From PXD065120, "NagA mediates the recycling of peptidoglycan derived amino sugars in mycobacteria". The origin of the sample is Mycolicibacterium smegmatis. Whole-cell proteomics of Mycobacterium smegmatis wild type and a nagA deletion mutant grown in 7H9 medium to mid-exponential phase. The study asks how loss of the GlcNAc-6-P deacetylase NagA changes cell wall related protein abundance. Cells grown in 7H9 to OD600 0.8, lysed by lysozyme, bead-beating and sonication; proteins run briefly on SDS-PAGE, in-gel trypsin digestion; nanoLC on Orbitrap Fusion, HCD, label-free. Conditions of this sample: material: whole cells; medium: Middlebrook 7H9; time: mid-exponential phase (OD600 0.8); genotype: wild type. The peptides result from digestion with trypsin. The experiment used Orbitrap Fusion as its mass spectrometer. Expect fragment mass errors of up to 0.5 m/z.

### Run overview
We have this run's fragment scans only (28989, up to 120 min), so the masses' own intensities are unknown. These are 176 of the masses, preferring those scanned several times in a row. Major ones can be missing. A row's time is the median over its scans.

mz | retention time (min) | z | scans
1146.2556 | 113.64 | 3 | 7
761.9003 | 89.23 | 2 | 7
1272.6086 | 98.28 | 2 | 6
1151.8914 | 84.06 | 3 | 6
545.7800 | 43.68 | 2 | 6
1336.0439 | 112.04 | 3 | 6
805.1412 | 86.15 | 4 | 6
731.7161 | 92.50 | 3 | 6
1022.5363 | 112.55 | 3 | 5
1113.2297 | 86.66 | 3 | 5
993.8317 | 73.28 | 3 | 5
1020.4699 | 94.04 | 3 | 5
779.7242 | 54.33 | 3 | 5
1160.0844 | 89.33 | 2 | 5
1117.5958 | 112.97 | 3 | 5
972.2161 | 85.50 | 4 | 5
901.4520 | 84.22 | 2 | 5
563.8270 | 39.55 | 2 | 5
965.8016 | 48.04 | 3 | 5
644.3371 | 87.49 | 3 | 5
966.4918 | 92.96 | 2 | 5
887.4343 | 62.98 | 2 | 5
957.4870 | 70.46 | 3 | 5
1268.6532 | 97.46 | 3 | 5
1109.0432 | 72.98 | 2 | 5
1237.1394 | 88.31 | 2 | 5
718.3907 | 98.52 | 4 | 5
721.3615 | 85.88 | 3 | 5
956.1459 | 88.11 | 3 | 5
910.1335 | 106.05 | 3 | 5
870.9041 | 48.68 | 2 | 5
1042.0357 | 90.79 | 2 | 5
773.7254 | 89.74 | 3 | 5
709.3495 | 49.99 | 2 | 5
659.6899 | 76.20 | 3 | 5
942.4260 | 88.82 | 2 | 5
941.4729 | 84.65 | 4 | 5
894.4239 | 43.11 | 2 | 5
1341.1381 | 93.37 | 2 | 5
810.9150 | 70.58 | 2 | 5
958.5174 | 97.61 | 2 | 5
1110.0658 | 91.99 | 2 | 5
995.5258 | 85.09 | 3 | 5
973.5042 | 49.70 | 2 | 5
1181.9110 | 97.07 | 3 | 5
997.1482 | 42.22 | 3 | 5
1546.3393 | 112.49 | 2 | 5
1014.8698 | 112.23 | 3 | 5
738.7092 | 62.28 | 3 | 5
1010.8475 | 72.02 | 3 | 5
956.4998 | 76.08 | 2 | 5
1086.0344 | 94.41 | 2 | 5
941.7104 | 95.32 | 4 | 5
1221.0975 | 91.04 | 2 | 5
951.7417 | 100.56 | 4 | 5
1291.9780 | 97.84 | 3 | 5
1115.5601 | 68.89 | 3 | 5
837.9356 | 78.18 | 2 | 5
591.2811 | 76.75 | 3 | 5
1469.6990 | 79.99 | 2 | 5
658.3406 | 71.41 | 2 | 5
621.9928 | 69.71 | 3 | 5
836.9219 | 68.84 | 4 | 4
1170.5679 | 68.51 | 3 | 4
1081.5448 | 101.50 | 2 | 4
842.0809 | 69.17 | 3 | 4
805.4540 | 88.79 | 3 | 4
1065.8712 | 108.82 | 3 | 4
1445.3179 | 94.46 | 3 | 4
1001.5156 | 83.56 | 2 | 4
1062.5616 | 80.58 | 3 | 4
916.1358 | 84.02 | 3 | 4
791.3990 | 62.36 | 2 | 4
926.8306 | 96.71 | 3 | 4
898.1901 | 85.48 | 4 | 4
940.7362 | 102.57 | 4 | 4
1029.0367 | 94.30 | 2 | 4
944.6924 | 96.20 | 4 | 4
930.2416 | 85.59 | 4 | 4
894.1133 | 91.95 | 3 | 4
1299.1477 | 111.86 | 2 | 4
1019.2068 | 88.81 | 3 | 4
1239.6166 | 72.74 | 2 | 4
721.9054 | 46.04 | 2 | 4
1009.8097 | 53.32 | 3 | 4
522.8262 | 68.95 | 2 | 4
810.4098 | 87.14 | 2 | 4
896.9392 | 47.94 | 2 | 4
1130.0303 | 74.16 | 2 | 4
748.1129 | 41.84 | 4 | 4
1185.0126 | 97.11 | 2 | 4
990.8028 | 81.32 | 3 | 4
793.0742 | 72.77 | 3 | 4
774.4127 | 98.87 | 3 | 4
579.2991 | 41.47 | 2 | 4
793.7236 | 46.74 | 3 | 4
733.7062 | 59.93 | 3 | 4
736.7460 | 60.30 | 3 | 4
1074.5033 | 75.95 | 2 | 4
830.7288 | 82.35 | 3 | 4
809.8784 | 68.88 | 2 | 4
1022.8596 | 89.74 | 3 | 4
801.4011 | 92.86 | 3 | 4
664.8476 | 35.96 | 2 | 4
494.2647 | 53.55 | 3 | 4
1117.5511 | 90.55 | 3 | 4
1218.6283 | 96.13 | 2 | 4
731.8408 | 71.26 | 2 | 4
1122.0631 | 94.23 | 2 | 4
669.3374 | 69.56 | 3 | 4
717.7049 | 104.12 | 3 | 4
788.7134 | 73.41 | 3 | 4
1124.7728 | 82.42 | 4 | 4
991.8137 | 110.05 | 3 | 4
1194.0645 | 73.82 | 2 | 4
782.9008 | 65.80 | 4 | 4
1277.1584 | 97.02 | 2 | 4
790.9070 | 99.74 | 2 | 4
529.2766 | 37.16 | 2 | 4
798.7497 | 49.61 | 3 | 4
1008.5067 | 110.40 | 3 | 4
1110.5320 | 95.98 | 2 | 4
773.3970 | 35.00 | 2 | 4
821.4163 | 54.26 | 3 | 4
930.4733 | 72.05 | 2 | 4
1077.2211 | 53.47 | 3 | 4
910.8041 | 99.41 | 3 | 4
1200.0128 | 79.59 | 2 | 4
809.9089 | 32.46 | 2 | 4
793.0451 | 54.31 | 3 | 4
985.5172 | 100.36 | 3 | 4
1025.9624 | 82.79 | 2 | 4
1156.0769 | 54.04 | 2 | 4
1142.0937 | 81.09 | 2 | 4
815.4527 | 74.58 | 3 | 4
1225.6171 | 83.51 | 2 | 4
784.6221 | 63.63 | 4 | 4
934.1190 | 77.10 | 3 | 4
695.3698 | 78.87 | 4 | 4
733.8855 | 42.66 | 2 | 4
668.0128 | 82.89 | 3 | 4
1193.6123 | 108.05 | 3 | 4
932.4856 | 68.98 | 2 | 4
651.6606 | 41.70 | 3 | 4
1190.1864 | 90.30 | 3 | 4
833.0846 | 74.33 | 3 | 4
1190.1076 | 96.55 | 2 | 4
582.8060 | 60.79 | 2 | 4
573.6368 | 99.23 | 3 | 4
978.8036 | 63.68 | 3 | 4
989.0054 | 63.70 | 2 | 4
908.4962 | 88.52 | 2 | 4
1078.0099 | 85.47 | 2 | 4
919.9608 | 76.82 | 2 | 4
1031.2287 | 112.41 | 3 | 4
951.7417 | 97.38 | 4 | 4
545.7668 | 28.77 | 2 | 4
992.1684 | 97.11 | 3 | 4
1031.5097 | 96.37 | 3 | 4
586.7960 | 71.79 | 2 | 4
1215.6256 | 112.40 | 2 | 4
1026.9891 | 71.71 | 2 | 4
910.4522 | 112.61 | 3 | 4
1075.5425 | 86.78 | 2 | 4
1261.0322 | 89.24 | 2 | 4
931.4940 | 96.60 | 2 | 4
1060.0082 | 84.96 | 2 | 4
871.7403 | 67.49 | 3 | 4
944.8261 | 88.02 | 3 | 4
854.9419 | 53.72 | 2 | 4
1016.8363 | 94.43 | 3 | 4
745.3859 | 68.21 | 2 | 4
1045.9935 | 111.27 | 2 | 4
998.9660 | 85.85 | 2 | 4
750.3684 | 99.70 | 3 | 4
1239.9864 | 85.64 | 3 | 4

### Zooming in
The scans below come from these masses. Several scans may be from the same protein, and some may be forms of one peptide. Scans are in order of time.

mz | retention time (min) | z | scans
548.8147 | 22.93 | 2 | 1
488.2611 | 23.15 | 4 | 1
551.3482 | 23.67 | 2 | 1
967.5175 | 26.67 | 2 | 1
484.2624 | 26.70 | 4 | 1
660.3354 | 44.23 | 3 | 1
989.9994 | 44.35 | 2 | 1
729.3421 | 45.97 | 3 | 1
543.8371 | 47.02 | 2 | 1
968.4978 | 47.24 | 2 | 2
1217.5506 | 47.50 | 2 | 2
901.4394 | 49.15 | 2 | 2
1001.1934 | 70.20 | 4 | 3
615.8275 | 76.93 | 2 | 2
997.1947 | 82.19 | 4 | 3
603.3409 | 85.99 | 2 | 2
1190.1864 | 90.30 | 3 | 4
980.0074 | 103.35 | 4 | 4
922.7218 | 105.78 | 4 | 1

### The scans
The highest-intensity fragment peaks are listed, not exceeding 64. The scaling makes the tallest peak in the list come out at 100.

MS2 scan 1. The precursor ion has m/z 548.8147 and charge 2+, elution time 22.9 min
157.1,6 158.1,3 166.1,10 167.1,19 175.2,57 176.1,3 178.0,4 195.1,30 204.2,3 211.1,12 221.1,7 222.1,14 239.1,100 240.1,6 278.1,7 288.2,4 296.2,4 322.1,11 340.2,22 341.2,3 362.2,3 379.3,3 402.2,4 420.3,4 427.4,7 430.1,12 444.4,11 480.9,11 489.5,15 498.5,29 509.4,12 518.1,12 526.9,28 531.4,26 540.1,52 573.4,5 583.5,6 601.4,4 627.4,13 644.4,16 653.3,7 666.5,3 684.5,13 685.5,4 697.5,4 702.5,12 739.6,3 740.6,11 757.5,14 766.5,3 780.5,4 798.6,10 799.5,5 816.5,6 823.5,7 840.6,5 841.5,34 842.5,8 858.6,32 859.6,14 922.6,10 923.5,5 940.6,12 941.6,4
Peak annotations: 175.2 (y1 +R) | 444.4 (y3 +LR) | 573.4 (y4 +E) | 644.4 (y5 +A) | 757.5 (y6 +L) | 379.3 (y6++) | 858.6 (y7 +T) | 430.1 (y7++) | 498.5 (y8++ +H) | 239.1 (b2 +TH) | 340.2 (b3 +T) | 653.3 (b6 +LAE) | 766.5 (b7 +L) | 922.6 (b8 +R) | 157.1 (y1-H2O) | 427.4 (y3-NH3) | 627.4 (y5-NH3) | 739.6 (y6-H2O) | 840.6 (y7-H2O) | 841.5 (y7-NH3) | 489.5 (y8-H2O++) | 221.1 (b2-H2O) | 222.1 (b2-NH3) | 322.1 (b3-H2O) | 211.1 (a2) | 540.1 (p-H2O++) | 842.5 (y7-NH3 isotope) | 859.6 (y7 isotope) | 923.5 (b8 isotope)
Likeliest peptide: THTLAELRR, firm, 99%

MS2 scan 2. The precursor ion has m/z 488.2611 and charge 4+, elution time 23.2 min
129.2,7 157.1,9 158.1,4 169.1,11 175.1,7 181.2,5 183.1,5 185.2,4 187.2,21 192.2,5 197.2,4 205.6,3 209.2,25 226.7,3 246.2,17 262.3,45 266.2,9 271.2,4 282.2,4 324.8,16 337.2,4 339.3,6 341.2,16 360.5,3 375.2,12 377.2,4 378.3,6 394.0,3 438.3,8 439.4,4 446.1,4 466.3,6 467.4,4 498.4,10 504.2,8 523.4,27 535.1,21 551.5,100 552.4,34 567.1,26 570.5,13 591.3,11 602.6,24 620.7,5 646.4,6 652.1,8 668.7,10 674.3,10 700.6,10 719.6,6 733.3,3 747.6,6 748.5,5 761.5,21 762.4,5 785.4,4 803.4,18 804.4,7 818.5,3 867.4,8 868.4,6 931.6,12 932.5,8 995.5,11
Peak annotations: 175.1 (y1 +R) | 246.2 (y2 +A) | 375.2 (y3 +E) | 504.2 (y4 +E) | 591.3 (y5 +S) | 867.4 (y7 +EM[Oxidation]) | 995.5 (y8 +K) | 498.4 (y8++) | 567.1 (y9++ +H) | 602.6 (y10++ +A) | 652.1 (y11++ +V) | 700.6 (y12++ +P) | 185.2 (b2 +AL) | 341.2 (b3 +R) | 438.3 (b4 +P) | 551.5 (b5 +L) | 324.8 (b6++ +P) | 747.6 (b7 +V) | 818.5 (b8 +A) | 523.4 (a5) | 157.1 (y1-H2O or a2) | 552.4 (b5 isotope)
Likeliest peptide: ALRPLPVAHKEM[Oxidation]SEEAR, firm, 99%

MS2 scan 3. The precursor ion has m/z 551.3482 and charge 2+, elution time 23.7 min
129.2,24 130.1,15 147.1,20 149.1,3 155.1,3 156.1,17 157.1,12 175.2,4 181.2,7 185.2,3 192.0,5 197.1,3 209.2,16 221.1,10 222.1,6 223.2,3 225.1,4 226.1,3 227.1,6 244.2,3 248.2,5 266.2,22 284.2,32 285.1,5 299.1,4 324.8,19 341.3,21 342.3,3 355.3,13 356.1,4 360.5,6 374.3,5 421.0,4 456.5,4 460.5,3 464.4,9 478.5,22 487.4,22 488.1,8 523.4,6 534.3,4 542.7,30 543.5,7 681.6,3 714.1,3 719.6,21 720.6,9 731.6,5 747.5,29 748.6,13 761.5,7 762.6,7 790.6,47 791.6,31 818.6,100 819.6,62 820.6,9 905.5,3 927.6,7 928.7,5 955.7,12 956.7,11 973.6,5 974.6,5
Relative to scan 2, the neutral mass is about 848.33 Da lighter. Shared peaks include that scan's b2, b3, b6++, b7 and b8. Shifted by that mass: scan 2's y8 to 147.1 (y1 here).
Peak annotations: 147.1 (y1 +K) | 284.2 (y2 +H) | 355.3 (y3 +A) | 761.5 (y7) | 185.2 (b2 +AL) | 341.3 (b3 +R) | 324.8 (b6++ +PLP) | 747.5 (b7 +V) | 818.6 (b8 +A) | 955.7 (b9 +H) | 478.5 (b9++) | 129.2 (y1-H2O) | 266.2 (y2-H2O) | 523.4 (a5) | 790.6 (a8) | 927.6 (a9) | 542.7 (p-H2O++) | 356.1 (y3 isotope) | 748.6 (b7 isotope) | 819.6 (b8 isotope)
Likeliest peptide: ALRPLPVAHK, firm, 99%

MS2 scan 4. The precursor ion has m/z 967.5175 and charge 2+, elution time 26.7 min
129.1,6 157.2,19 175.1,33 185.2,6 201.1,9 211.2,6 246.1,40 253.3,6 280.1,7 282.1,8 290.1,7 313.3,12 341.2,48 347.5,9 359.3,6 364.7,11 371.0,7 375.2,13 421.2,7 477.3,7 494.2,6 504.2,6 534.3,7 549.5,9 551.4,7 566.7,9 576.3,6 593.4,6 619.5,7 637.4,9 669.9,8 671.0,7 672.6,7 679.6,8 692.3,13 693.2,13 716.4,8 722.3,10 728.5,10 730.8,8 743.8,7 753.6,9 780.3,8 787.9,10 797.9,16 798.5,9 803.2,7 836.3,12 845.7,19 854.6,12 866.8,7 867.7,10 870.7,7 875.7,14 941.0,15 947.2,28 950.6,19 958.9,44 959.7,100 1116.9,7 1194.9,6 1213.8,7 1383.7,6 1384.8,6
Compared with scan 2, the neutral mass is about 15.99 Da lighter. Shared peaks include scan 2's b2, b3, b5, y1, y2, y3 and y4. Moved by the same mass, divided by the ion's charge: scan 2's y12++ to 692.3.
Peak annotations: 175.1 (y1 +R) | 246.1 (y2 +A) | 375.2 (y3 +E) | 504.2 (y4 +E) | 722.3 (y6 +MS) | 1383.7 (y12) | 692.3 (y12++) | 797.9 (y14++ +PL) | 875.7 (y15++ +R) | 185.2 (b2 +AL) | 341.2 (b3 +R) | 551.4 (b5 +PL) | 780.3 (b14++) | 421.2 (b4-NH3) | 534.3 (b5-NH3) | 313.3 (a3) | 157.2 (a2 or y1-H2O) | 958.9 (p-H2O++) | 1384.8 (y12 isotope)
Likeliest peptide: ALRPLPVAHKEMSEEAR, firm, 99%

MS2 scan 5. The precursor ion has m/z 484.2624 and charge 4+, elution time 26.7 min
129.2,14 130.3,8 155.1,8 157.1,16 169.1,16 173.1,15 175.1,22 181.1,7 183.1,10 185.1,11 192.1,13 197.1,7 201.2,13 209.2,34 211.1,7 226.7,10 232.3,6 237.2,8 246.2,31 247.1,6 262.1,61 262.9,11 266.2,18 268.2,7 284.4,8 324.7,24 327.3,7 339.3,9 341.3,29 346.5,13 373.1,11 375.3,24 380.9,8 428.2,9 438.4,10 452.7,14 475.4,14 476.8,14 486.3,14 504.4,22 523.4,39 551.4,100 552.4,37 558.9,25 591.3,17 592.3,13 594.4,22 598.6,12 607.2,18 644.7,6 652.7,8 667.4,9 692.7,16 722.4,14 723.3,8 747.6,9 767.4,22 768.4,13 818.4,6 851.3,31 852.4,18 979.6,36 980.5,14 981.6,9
Same neutral mass as scan 4, in a different charge state and at about the same time. Shared peaks include that scan's b3, b5, y1, y2, y3, y4, y6 and y12++.
Peak annotations: 175.1 (y1 +R) | 246.2 (y2 +A) | 375.3 (y3 +E) | 504.4 (y4 +E) | 591.3 (y5 +S) | 722.4 (y6 +M) | 851.3 (y7 +E) | 979.6 (y8 +K) | 327.3 (y8+++) | 558.9 (y9++ +H) | 373.1 (y9+++) | 594.4 (y10++ +A) | 692.7 (y12++ +PV) | 185.1 (b2 +AL) | 341.3 (b3 +R) | 438.4 (b4 +P) | 551.4 (b5 +L) | 324.7 (b6++ +P) | 747.6 (b7 +V) | 818.4 (b8 +A) | 607.2 (b11++ +HKE) | 486.3 (y4-H2O) | 523.4 (a5) | 157.1 (a2 or y1-H2O) | 552.4 (b5 isotope) | 723.3 (y6 isotope) | 852.4 (y7 isotope) | 980.5 (y8 isotope)
Likeliest peptide: ALRPLPVAHKEMSEEAR, firm, 99%

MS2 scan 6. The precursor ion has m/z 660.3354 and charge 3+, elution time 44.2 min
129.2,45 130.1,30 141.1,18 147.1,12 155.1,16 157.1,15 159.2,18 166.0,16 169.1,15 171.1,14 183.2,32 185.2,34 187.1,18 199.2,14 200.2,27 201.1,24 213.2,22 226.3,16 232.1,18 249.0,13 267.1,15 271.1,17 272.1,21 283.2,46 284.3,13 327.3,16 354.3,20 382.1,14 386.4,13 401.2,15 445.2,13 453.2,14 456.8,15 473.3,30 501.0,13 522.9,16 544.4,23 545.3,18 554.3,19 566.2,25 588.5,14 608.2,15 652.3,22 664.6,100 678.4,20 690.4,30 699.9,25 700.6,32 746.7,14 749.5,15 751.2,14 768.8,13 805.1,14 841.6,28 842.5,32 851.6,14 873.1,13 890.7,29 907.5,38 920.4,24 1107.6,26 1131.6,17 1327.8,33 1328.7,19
Peak annotations: 690.4 (y6) | 907.5 (y8 +GC[Carbamidomethyl]) | 522.9 (y9++ +H) | 1131.6 (y10 +S) | 566.2 (y10++) | 1327.8 (y12 +PV) | 664.6 (y12++) | 699.9 (y13++ +A) | 890.7 (y17++) | 200.2 (b2 +AQ) | 354.3 (b4 +PG) | 652.3 (b7 +QVA) | 183.2 (b2-NH3) | 749.5 (y14++ or b8) | 1328.7 (y12 isotope)
Likeliest peptide: AQPGQVAPVSHGC[Carbamidomethyl]PSALFR, firm, 99%

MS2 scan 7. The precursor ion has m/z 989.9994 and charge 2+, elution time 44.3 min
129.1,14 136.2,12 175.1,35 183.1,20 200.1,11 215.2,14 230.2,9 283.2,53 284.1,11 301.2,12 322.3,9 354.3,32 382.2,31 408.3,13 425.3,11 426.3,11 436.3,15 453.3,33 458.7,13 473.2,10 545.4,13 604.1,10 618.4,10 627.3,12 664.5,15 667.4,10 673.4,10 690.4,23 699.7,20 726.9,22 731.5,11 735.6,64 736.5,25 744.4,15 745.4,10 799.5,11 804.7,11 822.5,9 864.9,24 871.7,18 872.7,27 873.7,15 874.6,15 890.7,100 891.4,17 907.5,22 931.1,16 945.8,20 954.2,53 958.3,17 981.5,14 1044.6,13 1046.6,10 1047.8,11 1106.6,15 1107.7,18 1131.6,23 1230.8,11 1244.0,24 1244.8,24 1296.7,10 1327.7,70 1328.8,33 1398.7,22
The same neutral mass as scan 6, at another charge and at about the same time. Recurring here: that scan's b2, b4, y6, y8, y10, y12, y12++ and y17++.
Peak annotations: 175.1 (y1 +R) | 322.3 (y2 +F) | 690.4 (y6) | 907.5 (y8 +GC[Carbamidomethyl]) | 1044.6 (y9 +H) | 1131.6 (y10 +S) | 1327.7 (y12 +PV) | 664.5 (y12++) | 1398.7 (y13 +A) | 890.7 (y17++) | 200.1 (b2 +AQ) | 354.3 (b4 +PG) | 183.1 (b2-NH3) | 1328.8 (y12 isotope)
Likeliest peptide: AQPGQVAPVSHGC[Carbamidomethyl]PSALFR, firm, 98%

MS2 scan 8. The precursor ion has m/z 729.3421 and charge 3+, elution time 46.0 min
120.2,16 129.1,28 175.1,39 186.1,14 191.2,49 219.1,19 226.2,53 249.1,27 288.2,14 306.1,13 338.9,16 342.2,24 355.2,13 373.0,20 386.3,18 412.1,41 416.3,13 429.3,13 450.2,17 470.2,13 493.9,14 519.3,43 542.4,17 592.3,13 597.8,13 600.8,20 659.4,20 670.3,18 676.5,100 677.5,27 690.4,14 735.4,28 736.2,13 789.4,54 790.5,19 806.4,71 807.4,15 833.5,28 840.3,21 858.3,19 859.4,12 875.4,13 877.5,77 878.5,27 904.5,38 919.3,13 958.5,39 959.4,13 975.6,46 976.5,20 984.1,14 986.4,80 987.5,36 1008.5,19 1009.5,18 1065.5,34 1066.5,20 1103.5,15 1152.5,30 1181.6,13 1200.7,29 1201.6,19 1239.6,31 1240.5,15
Peak annotations: 175.1 (y1 +R) | 450.2 (y3 +QF) | 676.5 (y5 +PE) | 338.9 (y5++) | 789.4 (y6 +I) | 904.5 (y7 +D) | 975.6 (y8 +A) | 1103.5 (y9 +Q) | 1200.7 (y10 +P) | 600.8 (y10++) | 670.3 (b6) | 386.3 (b7++ +T) | 858.3 (b8 +S) | 986.4 (b9 +Q) | 493.9 (b9++) | 542.4 (b10++ +P) | 659.4 (y5-NH3) | 1065.5 (b10-H2O) | 690.4 (b13-H2O++) | 958.5 (y8-NH3 or a9) | 120.2 (F immonium) | 677.5 (y5 isotope) | 790.5 (y6 isotope) | 859.4 (b8 isotope) | 976.5 (y8 isotope) | 987.5 (b9 isotope) | 1066.5 (b10-H2O isotope) | 1201.6 (y10 isotope)
Likeliest peptide: PADRDDTSQPQADIPEQFR, firm, 99%

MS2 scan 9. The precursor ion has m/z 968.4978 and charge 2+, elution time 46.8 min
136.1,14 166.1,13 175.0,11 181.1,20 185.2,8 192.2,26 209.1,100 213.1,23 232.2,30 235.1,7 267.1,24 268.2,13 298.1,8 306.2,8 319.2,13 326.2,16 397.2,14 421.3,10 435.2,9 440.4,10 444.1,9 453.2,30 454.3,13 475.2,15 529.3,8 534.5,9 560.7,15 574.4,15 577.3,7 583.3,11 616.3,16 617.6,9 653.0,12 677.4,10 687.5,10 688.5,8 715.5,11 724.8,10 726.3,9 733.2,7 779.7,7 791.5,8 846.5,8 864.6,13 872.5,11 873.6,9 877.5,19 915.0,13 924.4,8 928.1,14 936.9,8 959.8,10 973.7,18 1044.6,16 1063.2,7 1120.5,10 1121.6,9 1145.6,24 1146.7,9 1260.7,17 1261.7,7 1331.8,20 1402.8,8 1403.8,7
Peak annotations: 232.2 (y2 +GR) | 319.2 (y3 +S) | 475.2 (y5 +GV) | 574.4 (y6 +V) | 687.5 (y7 +I) | 872.5 (y9 +GQ) | 973.7 (y10 +T) | 1044.6 (y11 +A) | 1145.6 (y12 +T) | 1260.7 (y13 +D) | 1331.8 (y14 +A) | 1402.8 (y15 +A) | 209.1 (b2 +AH) | 306.2 (b3 +P) | 421.3 (b4 +D) | 534.5 (b5 +L) | 791.5 (b8 +AAD) | 1121.6 (b12) | 181.1 (a2) | 577.3 (a6) | 864.6 (y18++ or a9) | 959.8 (p-H2O++) | 1146.7 (y12 isotope) | 1261.7 (y13 isotope) | 1403.8 (y15 isotope)
Likeliest peptide: AHPDLAADTATGQIVGVSGR, firm, 99%

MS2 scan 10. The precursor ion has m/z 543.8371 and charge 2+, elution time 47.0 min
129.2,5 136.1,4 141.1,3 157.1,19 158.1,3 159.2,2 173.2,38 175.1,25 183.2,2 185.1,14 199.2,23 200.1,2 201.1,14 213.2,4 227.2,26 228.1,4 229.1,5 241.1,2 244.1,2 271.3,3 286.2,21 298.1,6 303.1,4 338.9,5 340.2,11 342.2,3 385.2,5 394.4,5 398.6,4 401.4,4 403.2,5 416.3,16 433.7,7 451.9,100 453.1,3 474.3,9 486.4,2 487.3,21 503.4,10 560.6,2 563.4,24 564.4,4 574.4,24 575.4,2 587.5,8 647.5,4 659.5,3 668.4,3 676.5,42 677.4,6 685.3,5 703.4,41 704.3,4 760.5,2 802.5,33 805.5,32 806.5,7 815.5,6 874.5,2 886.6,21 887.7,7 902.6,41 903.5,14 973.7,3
Peak annotations: 175.1 (y1 +R) | 303.1 (y2 +K) | 416.3 (y3 +L) | 563.4 (y4 +F) | 676.5 (y5 +L) | 338.9 (y5++) | 805.5 (y6 +E) | 902.6 (y7 +P) | 451.9 (y7++) | 973.7 (y8 +A) | 487.3 (y8++) | 185.1 (b2 +IA) | 286.2 (y2-NH3) | 659.5 (y5-NH3) | 157.1 (y1-H2O or a2) | 564.4 (y4 isotope) | 677.4 (y5 isotope) | 806.5 (y6 isotope) | 903.5 (y7 isotope)
Likeliest peptide: IAPELFLKR, firm, 99%

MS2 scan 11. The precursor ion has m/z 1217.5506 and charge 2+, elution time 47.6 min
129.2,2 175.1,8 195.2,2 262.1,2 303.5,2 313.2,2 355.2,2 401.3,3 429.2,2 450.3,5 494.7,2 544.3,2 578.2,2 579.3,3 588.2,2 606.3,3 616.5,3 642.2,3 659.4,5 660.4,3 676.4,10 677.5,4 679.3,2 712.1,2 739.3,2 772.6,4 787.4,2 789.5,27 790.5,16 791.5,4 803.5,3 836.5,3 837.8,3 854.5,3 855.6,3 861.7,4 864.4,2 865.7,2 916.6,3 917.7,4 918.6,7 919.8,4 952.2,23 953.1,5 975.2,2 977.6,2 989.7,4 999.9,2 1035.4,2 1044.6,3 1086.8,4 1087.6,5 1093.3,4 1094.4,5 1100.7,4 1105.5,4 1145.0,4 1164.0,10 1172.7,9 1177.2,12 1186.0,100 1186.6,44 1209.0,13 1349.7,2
Relative to scan 8, this peptide measures about 248.08 Da heavier. Recurring here: scan 8's y1, y3, y5 and y6. Shifted by that mass: scan 8's b6 to 918.6 (b8 here).
Peak annotations: 175.1 (y1 +R) | 450.3 (y3 +QF) | 579.3 (y4 +E) | 676.4 (y5 +P) | 789.5 (y6 +I) | 952.2 (y16++) | 803.5 (b7) | 918.6 (b8 +D) | 659.4 (y5-NH3) | 677.5 (y5 isotope) | 790.5 (y6 isotope)
Likeliest peptide: M[Oxidation]TPADRDDTSQPQADIPEQFR, firm, 99%

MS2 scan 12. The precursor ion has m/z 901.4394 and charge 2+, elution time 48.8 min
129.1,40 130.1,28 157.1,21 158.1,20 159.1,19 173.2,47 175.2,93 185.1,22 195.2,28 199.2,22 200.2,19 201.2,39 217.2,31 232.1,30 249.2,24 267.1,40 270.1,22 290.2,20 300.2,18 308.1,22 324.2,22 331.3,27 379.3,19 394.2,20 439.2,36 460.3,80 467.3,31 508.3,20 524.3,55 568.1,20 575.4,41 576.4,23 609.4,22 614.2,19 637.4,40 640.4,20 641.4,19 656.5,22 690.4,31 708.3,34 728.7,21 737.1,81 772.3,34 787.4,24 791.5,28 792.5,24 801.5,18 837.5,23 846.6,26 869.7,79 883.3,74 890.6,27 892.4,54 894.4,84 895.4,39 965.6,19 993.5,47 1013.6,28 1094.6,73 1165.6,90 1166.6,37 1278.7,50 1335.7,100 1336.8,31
Peak annotations: 175.2 (y1 +R) | 331.3 (y3 +GV) | 460.3 (y4 +E) | 575.4 (y5 +D) | 690.4 (y6 +D) | 837.5 (y7 +F) | 894.4 (y8 +G) | 993.5 (y9 +V) | 1094.6 (y10 +T) | 1165.6 (y11 +A) | 1278.7 (y12 +L) | 1335.7 (y13 +G) | 737.1 (y14++ +H) | 801.5 (y15++ +E) | 201.2 (b2 +TV) | 467.3 (b4 +EH) | 524.3 (b5 +G) | 637.4 (b6 +L) | 708.3 (b7 +A) | 965.6 (b10 +TVG) | 791.5 (b8-H2O) | 173.2 (a2) | 609.4 (a6) | 892.4 (p-H2O++) | 895.4 (y8 isotope) | 1166.6 (y11 isotope) | 1336.8 (y13 isotope)
Likeliest peptide: TVEHGLATVGFDDEGVR, firm, 99%

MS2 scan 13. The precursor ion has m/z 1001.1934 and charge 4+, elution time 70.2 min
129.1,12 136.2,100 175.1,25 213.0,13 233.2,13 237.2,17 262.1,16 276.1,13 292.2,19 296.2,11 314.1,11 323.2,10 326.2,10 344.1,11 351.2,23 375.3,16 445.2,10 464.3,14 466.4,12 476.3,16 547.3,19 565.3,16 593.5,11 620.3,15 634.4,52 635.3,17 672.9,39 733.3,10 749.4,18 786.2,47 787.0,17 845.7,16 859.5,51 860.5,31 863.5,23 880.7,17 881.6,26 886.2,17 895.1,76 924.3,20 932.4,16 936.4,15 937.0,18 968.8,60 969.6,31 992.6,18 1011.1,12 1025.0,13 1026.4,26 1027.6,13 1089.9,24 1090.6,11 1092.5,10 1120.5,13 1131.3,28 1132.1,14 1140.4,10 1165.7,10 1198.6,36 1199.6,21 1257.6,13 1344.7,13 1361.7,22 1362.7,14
Peak annotations: 175.1 (y1 +R) | 276.1 (y2 +T) | 375.3 (y3 +V) | 476.3 (y4 +T) | 547.3 (y5 +A) | 634.4 (y6 +S) | 749.4 (y7 +D) | 863.5 (y8 +N) | 1026.4 (y9 +Y) | 1198.6 (y11 +GD) | 1361.7 (y12 +Y) | 262.1 (b2 +NF) | 932.4 (b8) | 1120.5 (b10 +ST) | 1257.6 (b11 +H) | 672.9 (b12++ +S) | 786.2 (b14++ +PE) | 859.5 (b15++ +F) | 895.1 (b16++ +A) | 968.8 (b17++ +M[Oxidation]) | 1092.5 (a10) | 1025.0 (b18++ or y18-H2O++) | 136.2 (Y immonium) | 635.3 (y6 isotope) | 1199.6 (y11 isotope) | 1362.7 (y12 isotope)
Likeliest peptide: NFRNEGVDSTHSPEFAM[Oxidation]LETYQAYGDYNDSATVTR, firm, 99%

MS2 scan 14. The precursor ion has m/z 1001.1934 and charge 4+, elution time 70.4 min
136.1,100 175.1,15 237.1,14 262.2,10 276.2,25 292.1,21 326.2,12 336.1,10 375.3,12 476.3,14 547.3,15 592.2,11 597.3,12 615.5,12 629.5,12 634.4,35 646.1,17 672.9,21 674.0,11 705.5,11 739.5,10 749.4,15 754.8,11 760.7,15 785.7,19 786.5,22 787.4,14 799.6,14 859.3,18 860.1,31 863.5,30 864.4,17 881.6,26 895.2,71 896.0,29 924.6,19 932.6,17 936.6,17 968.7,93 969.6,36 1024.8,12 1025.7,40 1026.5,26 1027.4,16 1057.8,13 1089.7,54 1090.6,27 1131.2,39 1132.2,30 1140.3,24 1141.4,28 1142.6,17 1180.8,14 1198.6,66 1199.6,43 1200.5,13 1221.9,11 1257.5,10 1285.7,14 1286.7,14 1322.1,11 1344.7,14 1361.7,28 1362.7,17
The same precursor as scan 13 and at about the same time. Recurring here: scan 13's y4, y5, y6, y7, y8, y9, y11 and y12.
Peak annotations: 175.1 (y1 +R) | 276.2 (y2 +T) | 375.3 (y3 +V) | 476.3 (y4 +T) | 547.3 (y5 +A) | 634.4 (y6 +S) | 749.4 (y7 +D) | 863.5 (y8 +N) | 1026.5 (y9 +Y) | 1141.4 (y10 +D) | 1198.6 (y11 +G) | 1361.7 (y12 +Y) | 262.2 (b2 +NF) | 932.6 (b8) | 1257.5 (b11 +STH) | 629.5 (b11++) | 1344.7 (b12 +S) | 672.9 (b12++) | 859.3 (b15++ +PEF) | 895.2 (b16++ +A) | 968.7 (b17++ +M[Oxidation]) | 1089.7 (b19++ +LE) | 1140.3 (b20++ +T) | 760.7 (b20+++) | 1221.9 (b21++ +Y) | 1285.7 (b22++ +Q) | 1131.2 (b20-H2O++) | 136.1 (Y immonium) | 864.4 (y8 isotope) | 1027.4 (y9 isotope) | 1142.6 (y10 isotope) | 1199.6 (y11 isotope) | 1362.7 (y12 isotope)
Likeliest peptide: NFRNEGVDSTHSPEFAM[Oxidation]LETYQAYGDYNDSATVTR, firm, 99%

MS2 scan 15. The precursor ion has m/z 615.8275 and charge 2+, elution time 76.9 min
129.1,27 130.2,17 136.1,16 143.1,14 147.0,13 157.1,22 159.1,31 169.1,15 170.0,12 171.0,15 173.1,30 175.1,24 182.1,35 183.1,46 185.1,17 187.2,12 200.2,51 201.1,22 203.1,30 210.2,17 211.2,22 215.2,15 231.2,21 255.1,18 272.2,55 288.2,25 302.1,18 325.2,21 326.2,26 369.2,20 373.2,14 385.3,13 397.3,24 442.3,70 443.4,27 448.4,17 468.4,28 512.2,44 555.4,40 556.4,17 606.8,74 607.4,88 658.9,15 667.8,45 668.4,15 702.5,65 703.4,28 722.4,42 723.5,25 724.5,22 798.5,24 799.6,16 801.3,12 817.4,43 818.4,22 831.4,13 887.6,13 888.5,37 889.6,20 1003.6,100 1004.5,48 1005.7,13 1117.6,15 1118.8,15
Peak annotations: 175.1 (y1 +R) | 272.2 (y2 +P) | 385.3 (y3 +L) | 442.3 (y4 +G) | 555.4 (y5 +L) | 702.5 (y6 +F) | 817.4 (y7 +D) | 888.5 (y8 +A) | 1003.6 (y9 +D) | 157.1 (y1-H2O) | 255.1 (y2-NH3) | 210.2 (b2-H2O) | 211.2 (b2-NH3) | 325.2 (b3-H2O) | 326.2 (b3-NH3) | 397.3 (b4-NH3) | 512.2 (b5-NH3) | 200.2 (a2) | 606.8 (p-H2O++) | 443.4 (y4 isotope) | 556.4 (y5 isotope) | 703.4 (y6 isotope) | 818.4 (y7 isotope) | 889.6 (y8 isotope) | 1004.5 (y9 isotope)
Likeliest peptide: QVDADFLGLPR, firm, 99%

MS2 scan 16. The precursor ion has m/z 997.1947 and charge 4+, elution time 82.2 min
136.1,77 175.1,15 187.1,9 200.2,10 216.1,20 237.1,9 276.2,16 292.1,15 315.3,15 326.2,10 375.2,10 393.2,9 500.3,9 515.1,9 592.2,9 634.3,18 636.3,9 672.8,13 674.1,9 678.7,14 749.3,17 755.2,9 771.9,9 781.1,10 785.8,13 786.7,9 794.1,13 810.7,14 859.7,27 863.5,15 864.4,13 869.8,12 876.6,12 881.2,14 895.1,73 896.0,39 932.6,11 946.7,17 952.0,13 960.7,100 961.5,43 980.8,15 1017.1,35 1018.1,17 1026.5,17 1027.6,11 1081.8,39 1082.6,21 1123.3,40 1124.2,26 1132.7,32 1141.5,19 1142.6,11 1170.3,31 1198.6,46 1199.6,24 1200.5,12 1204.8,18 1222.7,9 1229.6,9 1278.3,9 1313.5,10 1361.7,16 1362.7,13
Compared with scan 13, this peptide measures about 15.99 Da lighter. Shared peaks include that scan's b16++, y1, y2, y6, y8, y9, y11 and y12. Moved by the same mass, divided by the ion's charge: scan 13's b17++ to 960.7.
Peak annotations: 175.1 (y1 +R) | 276.2 (y2 +T) | 634.3 (y6) | 863.5 (y8 +ND) | 1026.5 (y9 +Y) | 1141.5 (y10 +D) | 1198.6 (y11 +G) | 1361.7 (y12 +Y) | 781.1 (y14++ +QA) | 932.6 (b8) | 672.8 (b12++) | 785.8 (b14++ +PE) | 859.7 (b15++ +F) | 895.1 (b16++ +A) | 960.7 (b17++ +M) | 1017.1 (b18++ +L) | 1081.8 (b19++ +E) | 1123.3 (b20-H2O++) | 1229.6 (a11) | 375.2 (y3 or y7++) | 1204.8 (b21-H2O++ or b32+++) | 136.1 (Y immonium) | 1027.6 (y9 isotope) | 1142.6 (y10 isotope) | 1199.6 (y11 isotope) | 1362.7 (y12 isotope)
Likeliest peptide: NFRNEGVDSTHSPEFAMLETYQAYGDYNDSATVTR, firm, 99%

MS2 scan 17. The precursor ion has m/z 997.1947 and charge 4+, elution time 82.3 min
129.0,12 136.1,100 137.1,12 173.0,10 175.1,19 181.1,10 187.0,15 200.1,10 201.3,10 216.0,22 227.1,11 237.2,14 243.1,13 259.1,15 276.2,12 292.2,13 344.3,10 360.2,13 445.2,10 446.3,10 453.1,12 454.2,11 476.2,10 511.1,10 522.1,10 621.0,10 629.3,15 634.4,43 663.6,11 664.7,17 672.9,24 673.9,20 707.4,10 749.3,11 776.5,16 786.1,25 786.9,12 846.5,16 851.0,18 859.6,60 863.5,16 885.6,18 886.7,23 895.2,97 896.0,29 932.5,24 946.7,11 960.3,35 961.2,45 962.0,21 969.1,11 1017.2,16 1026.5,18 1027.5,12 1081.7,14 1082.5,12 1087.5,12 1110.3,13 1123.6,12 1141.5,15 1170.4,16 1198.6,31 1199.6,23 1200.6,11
Same precursor as scan 16 and at about the same time. The peaks in common include that scan's b19++, y1, y2, y6, y8, y9, y10 and y11.
Peak annotations: 175.1 (y1 +R) | 276.2 (y2 +T) | 476.2 (y4 +TV) | 634.4 (y6 +SA) | 863.5 (y8 +ND) | 1026.5 (y9 +Y) | 1141.5 (y10 +D) | 1198.6 (y11 +G) | 932.5 (b8) | 629.3 (b11++ +STH) | 786.1 (b14++ +SPE) | 859.6 (b15++ +F) | 895.2 (b16++ +A) | 960.3 (b17++ +M) | 1017.2 (b18++ +L) | 1081.7 (b19++ +E) | 136.1 (Y immonium) | 1027.5 (y9 isotope) | 1199.6 (y11 isotope)
Likeliest peptide: NFRNEGVDSTHSPEFAMLETYQAYGDYNDSATVTR, firm, 99%

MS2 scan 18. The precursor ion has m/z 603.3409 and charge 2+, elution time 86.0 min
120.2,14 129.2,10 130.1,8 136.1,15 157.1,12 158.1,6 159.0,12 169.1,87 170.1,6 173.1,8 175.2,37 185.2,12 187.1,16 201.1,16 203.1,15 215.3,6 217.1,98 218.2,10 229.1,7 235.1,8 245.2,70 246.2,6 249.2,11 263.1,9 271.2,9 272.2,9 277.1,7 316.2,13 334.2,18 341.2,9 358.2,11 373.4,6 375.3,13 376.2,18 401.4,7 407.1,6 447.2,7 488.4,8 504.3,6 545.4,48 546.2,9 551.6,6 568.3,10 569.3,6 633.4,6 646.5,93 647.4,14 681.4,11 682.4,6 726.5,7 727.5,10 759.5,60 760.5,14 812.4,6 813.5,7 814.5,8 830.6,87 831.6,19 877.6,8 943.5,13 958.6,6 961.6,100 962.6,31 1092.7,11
Peak annotations: 175.2 (y1 +R) | 375.3 (y3 +SI) | 488.4 (y4 +L) | 545.4 (y5 +G) | 646.5 (y6 +T) | 759.5 (y7 +L) | 830.6 (y8 +A) | 961.6 (y9 +M) | 1092.7 (y10 +M) | 245.2 (b2 +LM) | 376.2 (b3 +M) | 447.2 (b4 +A) | 157.1 (y1-H2O) | 271.2 (y2-NH3) | 814.5 (b8-NH3) | 217.1 (a2) | 633.4 (a6) | 358.2 (b3-H2O or y3-NH3) | 546.2 (y5 isotope) | 647.4 (y6 isotope) | 760.5 (y7 isotope) | 962.6 (y9 isotope)
Likeliest peptide: LMMALTGLSIR, firm, 99%

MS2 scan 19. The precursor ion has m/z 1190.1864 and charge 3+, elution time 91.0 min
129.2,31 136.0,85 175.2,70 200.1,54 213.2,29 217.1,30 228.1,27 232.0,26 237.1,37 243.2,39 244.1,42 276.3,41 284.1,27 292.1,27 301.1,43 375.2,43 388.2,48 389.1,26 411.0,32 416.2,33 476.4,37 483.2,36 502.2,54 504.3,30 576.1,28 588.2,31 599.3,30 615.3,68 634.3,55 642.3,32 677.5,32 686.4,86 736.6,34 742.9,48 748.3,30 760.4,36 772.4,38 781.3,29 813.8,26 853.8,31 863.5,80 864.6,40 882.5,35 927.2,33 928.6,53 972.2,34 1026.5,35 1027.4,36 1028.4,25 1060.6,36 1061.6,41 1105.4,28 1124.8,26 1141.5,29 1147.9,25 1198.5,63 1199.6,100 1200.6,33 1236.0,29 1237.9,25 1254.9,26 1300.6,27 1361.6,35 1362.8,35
Relative to scan 16, the neutral mass is about 417.21 Da lighter. The peaks in common include that scan's y2, y6, y8, y9, y10, y11, y12 and y14++. Moved by the same mass, divided by the ion's charge: that scan's b16++ to 686.4 (b13++ here).
Peak annotations: 175.2 (y1 +R) | 276.3 (y2 +T) | 375.2 (y3 +V) | 476.4 (y4 +T) | 634.3 (y6 +SA) | 863.5 (y8 +ND) | 1026.5 (y9 +Y) | 1141.5 (y10 +D) | 1198.5 (y11 +G) | 1361.6 (y12 +Y) | 781.3 (y14++ +QA) | 244.1 (b2 +NE) | 301.1 (b3 +G) | 1300.6 (b12) | 686.4 (b13++ +A) | 284.1 (b3-NH3) | 136.0 (Y immonium) | 864.6 (y8 isotope) | 1362.8 (y12 isotope)
Likeliest peptide: NEGVDSTHSPEFAMLETYQAYGDYNDSATVTR, firm, 99%

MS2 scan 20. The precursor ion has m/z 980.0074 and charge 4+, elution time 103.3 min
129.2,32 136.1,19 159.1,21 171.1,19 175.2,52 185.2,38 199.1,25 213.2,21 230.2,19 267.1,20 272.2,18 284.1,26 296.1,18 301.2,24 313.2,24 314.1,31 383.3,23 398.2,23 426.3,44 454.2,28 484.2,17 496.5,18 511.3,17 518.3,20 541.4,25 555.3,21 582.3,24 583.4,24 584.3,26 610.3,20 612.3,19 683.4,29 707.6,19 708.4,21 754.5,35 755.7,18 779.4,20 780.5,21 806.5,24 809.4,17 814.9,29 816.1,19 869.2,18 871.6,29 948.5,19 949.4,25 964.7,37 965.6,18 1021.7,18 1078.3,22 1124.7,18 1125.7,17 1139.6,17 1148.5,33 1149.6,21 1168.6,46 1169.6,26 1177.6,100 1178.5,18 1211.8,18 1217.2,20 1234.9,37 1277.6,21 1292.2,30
Peak annotations: 175.2 (y1 +R) | 582.3 (y4 +EYD) | 683.4 (y5 +T) | 948.5 (y8 +GHA) | 1148.5 (y10 +SI) | 1277.6 (y11 +E) | 814.9 (y14++ +TIH) | 871.6 (y15++ +L) | 964.7 (y16++ +W) | 1078.3 (y18++ +NL) | 1177.6 (y20++ +PT) | 1234.9 (y21++ +D) | 230.2 (b2 +TK) | 301.2 (b3 +A) | 398.2 (b4 +P) | 584.3 (b6 +SV) | 1124.7 (b12) | 272.2 (y2-H2O) | 213.2 (b2-NH3) | 754.5 (b8 or y6) | 136.1 (Y immonium) | 159.1 (W immonium) | 1149.6 (y10 isotope)
Likeliest peptide: TKAPSVVAGPTDLVIDPTNLWLTIHESIGHATEYDR, firm, 99%

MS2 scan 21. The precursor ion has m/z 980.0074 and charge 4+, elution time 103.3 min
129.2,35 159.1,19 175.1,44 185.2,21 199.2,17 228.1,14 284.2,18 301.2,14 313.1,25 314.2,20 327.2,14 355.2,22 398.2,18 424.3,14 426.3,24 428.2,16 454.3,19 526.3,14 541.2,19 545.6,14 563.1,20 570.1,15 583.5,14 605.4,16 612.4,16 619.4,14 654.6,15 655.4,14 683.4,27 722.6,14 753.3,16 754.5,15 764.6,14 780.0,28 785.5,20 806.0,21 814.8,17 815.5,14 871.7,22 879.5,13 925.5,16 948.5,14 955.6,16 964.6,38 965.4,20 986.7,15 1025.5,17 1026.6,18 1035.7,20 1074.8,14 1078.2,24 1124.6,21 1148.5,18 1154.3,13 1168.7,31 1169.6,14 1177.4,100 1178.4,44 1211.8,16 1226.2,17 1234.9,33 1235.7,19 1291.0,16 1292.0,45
Same precursor as scan 20 and at about the same time. The peaks in common include scan 20's y1, y8, y10, y15++, y16++, y18++, y20++ and y21++.
Peak annotations: 175.1 (y1 +R) | 948.5 (y8) | 1148.5 (y10 +SI) | 764.6 (y13++ +IHE) | 871.7 (y15++ +LT) | 964.6 (y16++ +W) | 1078.2 (y18++ +NL) | 1177.4 (y20++ +PT) | 1234.9 (y21++ +D) | 1291.0 (y22++ +I) | 301.2 (b3 +TKA) | 398.2 (b4 +P) | 1124.6 (b12) | 563.1 (b12++) | 619.4 (b13++ +L) | 284.2 (b3-NH3) | 986.7 (b20-H2O++) | 683.4 (y5 or b7) | 159.1 (W immonium)
Likeliest peptide: TKAPSVVAGPTDLVIDPTNLWLTIHESIGHATEYDR, firm, 99%

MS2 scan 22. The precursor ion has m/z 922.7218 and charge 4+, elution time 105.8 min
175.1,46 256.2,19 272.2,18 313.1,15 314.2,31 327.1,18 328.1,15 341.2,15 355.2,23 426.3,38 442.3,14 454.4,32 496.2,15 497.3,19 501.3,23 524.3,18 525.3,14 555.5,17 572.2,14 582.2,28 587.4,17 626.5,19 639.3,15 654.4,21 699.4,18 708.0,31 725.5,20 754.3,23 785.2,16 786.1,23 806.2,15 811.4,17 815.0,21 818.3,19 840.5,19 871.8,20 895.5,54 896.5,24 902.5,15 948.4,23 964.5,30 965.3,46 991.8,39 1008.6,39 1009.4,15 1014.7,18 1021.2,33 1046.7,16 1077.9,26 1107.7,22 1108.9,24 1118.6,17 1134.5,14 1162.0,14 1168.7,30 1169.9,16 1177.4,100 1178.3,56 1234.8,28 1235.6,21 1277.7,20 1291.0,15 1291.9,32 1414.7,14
Relative to scan 20, the neutral mass is about 229.14 Da lighter. Shared peaks include scan 20's y1, y4, y8, y14++, y18++, y20++ and y21++. Shifted by that mass: scan 20's b6 to 355.2 (b4 here), b12 to 895.5 (b10 here).
Peak annotations: 175.1 (y1 +R) | 582.2 (y4 +EYD) | 754.3 (y6 +AT) | 948.4 (y8 +GH) | 639.3 (y11++ +ESI) | 1414.7 (y12 +H) | 708.0 (y12++) | 815.0 (y14++ +TI) | 1021.2 (y17++ +LWL) | 1077.9 (y18++ +N) | 1177.4 (y20++ +PT) | 785.2 (y20+++) | 1234.8 (y21++ +D) | 1291.0 (y22++ +I) | 256.2 (b3 +APS) | 355.2 (b4 +V) | 454.4 (b5 +V) | 895.5 (b10) | 1008.6 (b11 +L) | 1107.7 (b12 +V) | 272.2 (y2-H2O) | 965.3 (b19-H2O++) | 327.1 (a4) | 426.3 (a5) | 497.3 (a6) | 896.5 (b10 isotope) | 1009.4 (b11 isotope)
Likeliest peptide: APSVVAGPTDLVIDPTNLWLTIHESIGHATEYDR, firm, 99%

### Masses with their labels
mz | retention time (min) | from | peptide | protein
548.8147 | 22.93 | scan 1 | THTLAELRR | lysS
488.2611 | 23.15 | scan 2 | ALRPLPVAHKEM[Oxidation]SEEAR | lysS
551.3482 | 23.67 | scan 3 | ALRPLPVAHK | lysS
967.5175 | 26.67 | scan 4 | ALRPLPVAHKEMSEEAR | lysS
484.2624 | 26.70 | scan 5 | ALRPLPVAHKEMSEEAR | lysS
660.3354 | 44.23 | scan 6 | AQPGQVAPVSHGC[Carbamidomethyl]PSALFR | Modulator of DNA gyrase (A0R0P9)
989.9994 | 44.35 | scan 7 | AQPGQVAPVSHGC[Carbamidomethyl]PSALFR | Modulator of DNA gyrase (A0R0P9)
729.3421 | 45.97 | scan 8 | PADRDDTSQPQADIPEQFR | lysS
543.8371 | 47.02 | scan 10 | IAPELFLKR | lysS
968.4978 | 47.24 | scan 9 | AHPDLAADTATGQIVGVSGR | lysS
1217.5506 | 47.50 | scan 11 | M[Oxidation]TPADRDDTSQPQADIPEQFR | lysS
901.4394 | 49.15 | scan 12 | TVEHGLATVGFDDEGVR | Modulator of DNA gyrase (A0R0P9)
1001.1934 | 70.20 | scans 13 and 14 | NFRNEGVDSTHSPEFAM[Oxidation]LETYQAYGDYNDSATVTR | lysS
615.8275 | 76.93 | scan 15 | QVDADFLGLPR | Modulator of DNA gyrase (A0R0P9)
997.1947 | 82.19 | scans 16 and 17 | NFRNEGVDSTHSPEFAMLETYQAYGDYNDSATVTR | lysS
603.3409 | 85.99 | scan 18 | LMMALTGLSIR | lysS
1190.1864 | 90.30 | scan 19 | NEGVDSTHSPEFAMLETYQAYGDYNDSATVTR | lysS
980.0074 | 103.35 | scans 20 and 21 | TKAPSVVAGPTDLVIDPTNLWLTIHESIGHATEYDR | Modulator of DNA gyrase (A0R0P9)
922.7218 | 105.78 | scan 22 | APSVVAGPTDLVIDPTNLWLTIHESIGHATEYDR | Modulator of DNA gyrase (A0R0P9)

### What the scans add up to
- Scans 1, 2, 3, 4, 5, 8, 9, 10, 11, 13, 14, 16, 17, 18 and 19: 10 peptides of Lysine--tRNA ligase (lysS, A0R577). These scans cover residues 1-21, 45-73, 150-166, 238-246, 261-295 and 484-494 of its 507 residues.
- Scans 6, 7, 12, 15, 20, 21 and 22: 5 peptides of Modulator of DNA gyrase (MSMEG_4464, A0R0P9). These scans cover residues 6-16, 243-278, 314-330 and 474-492 of its 505 residues.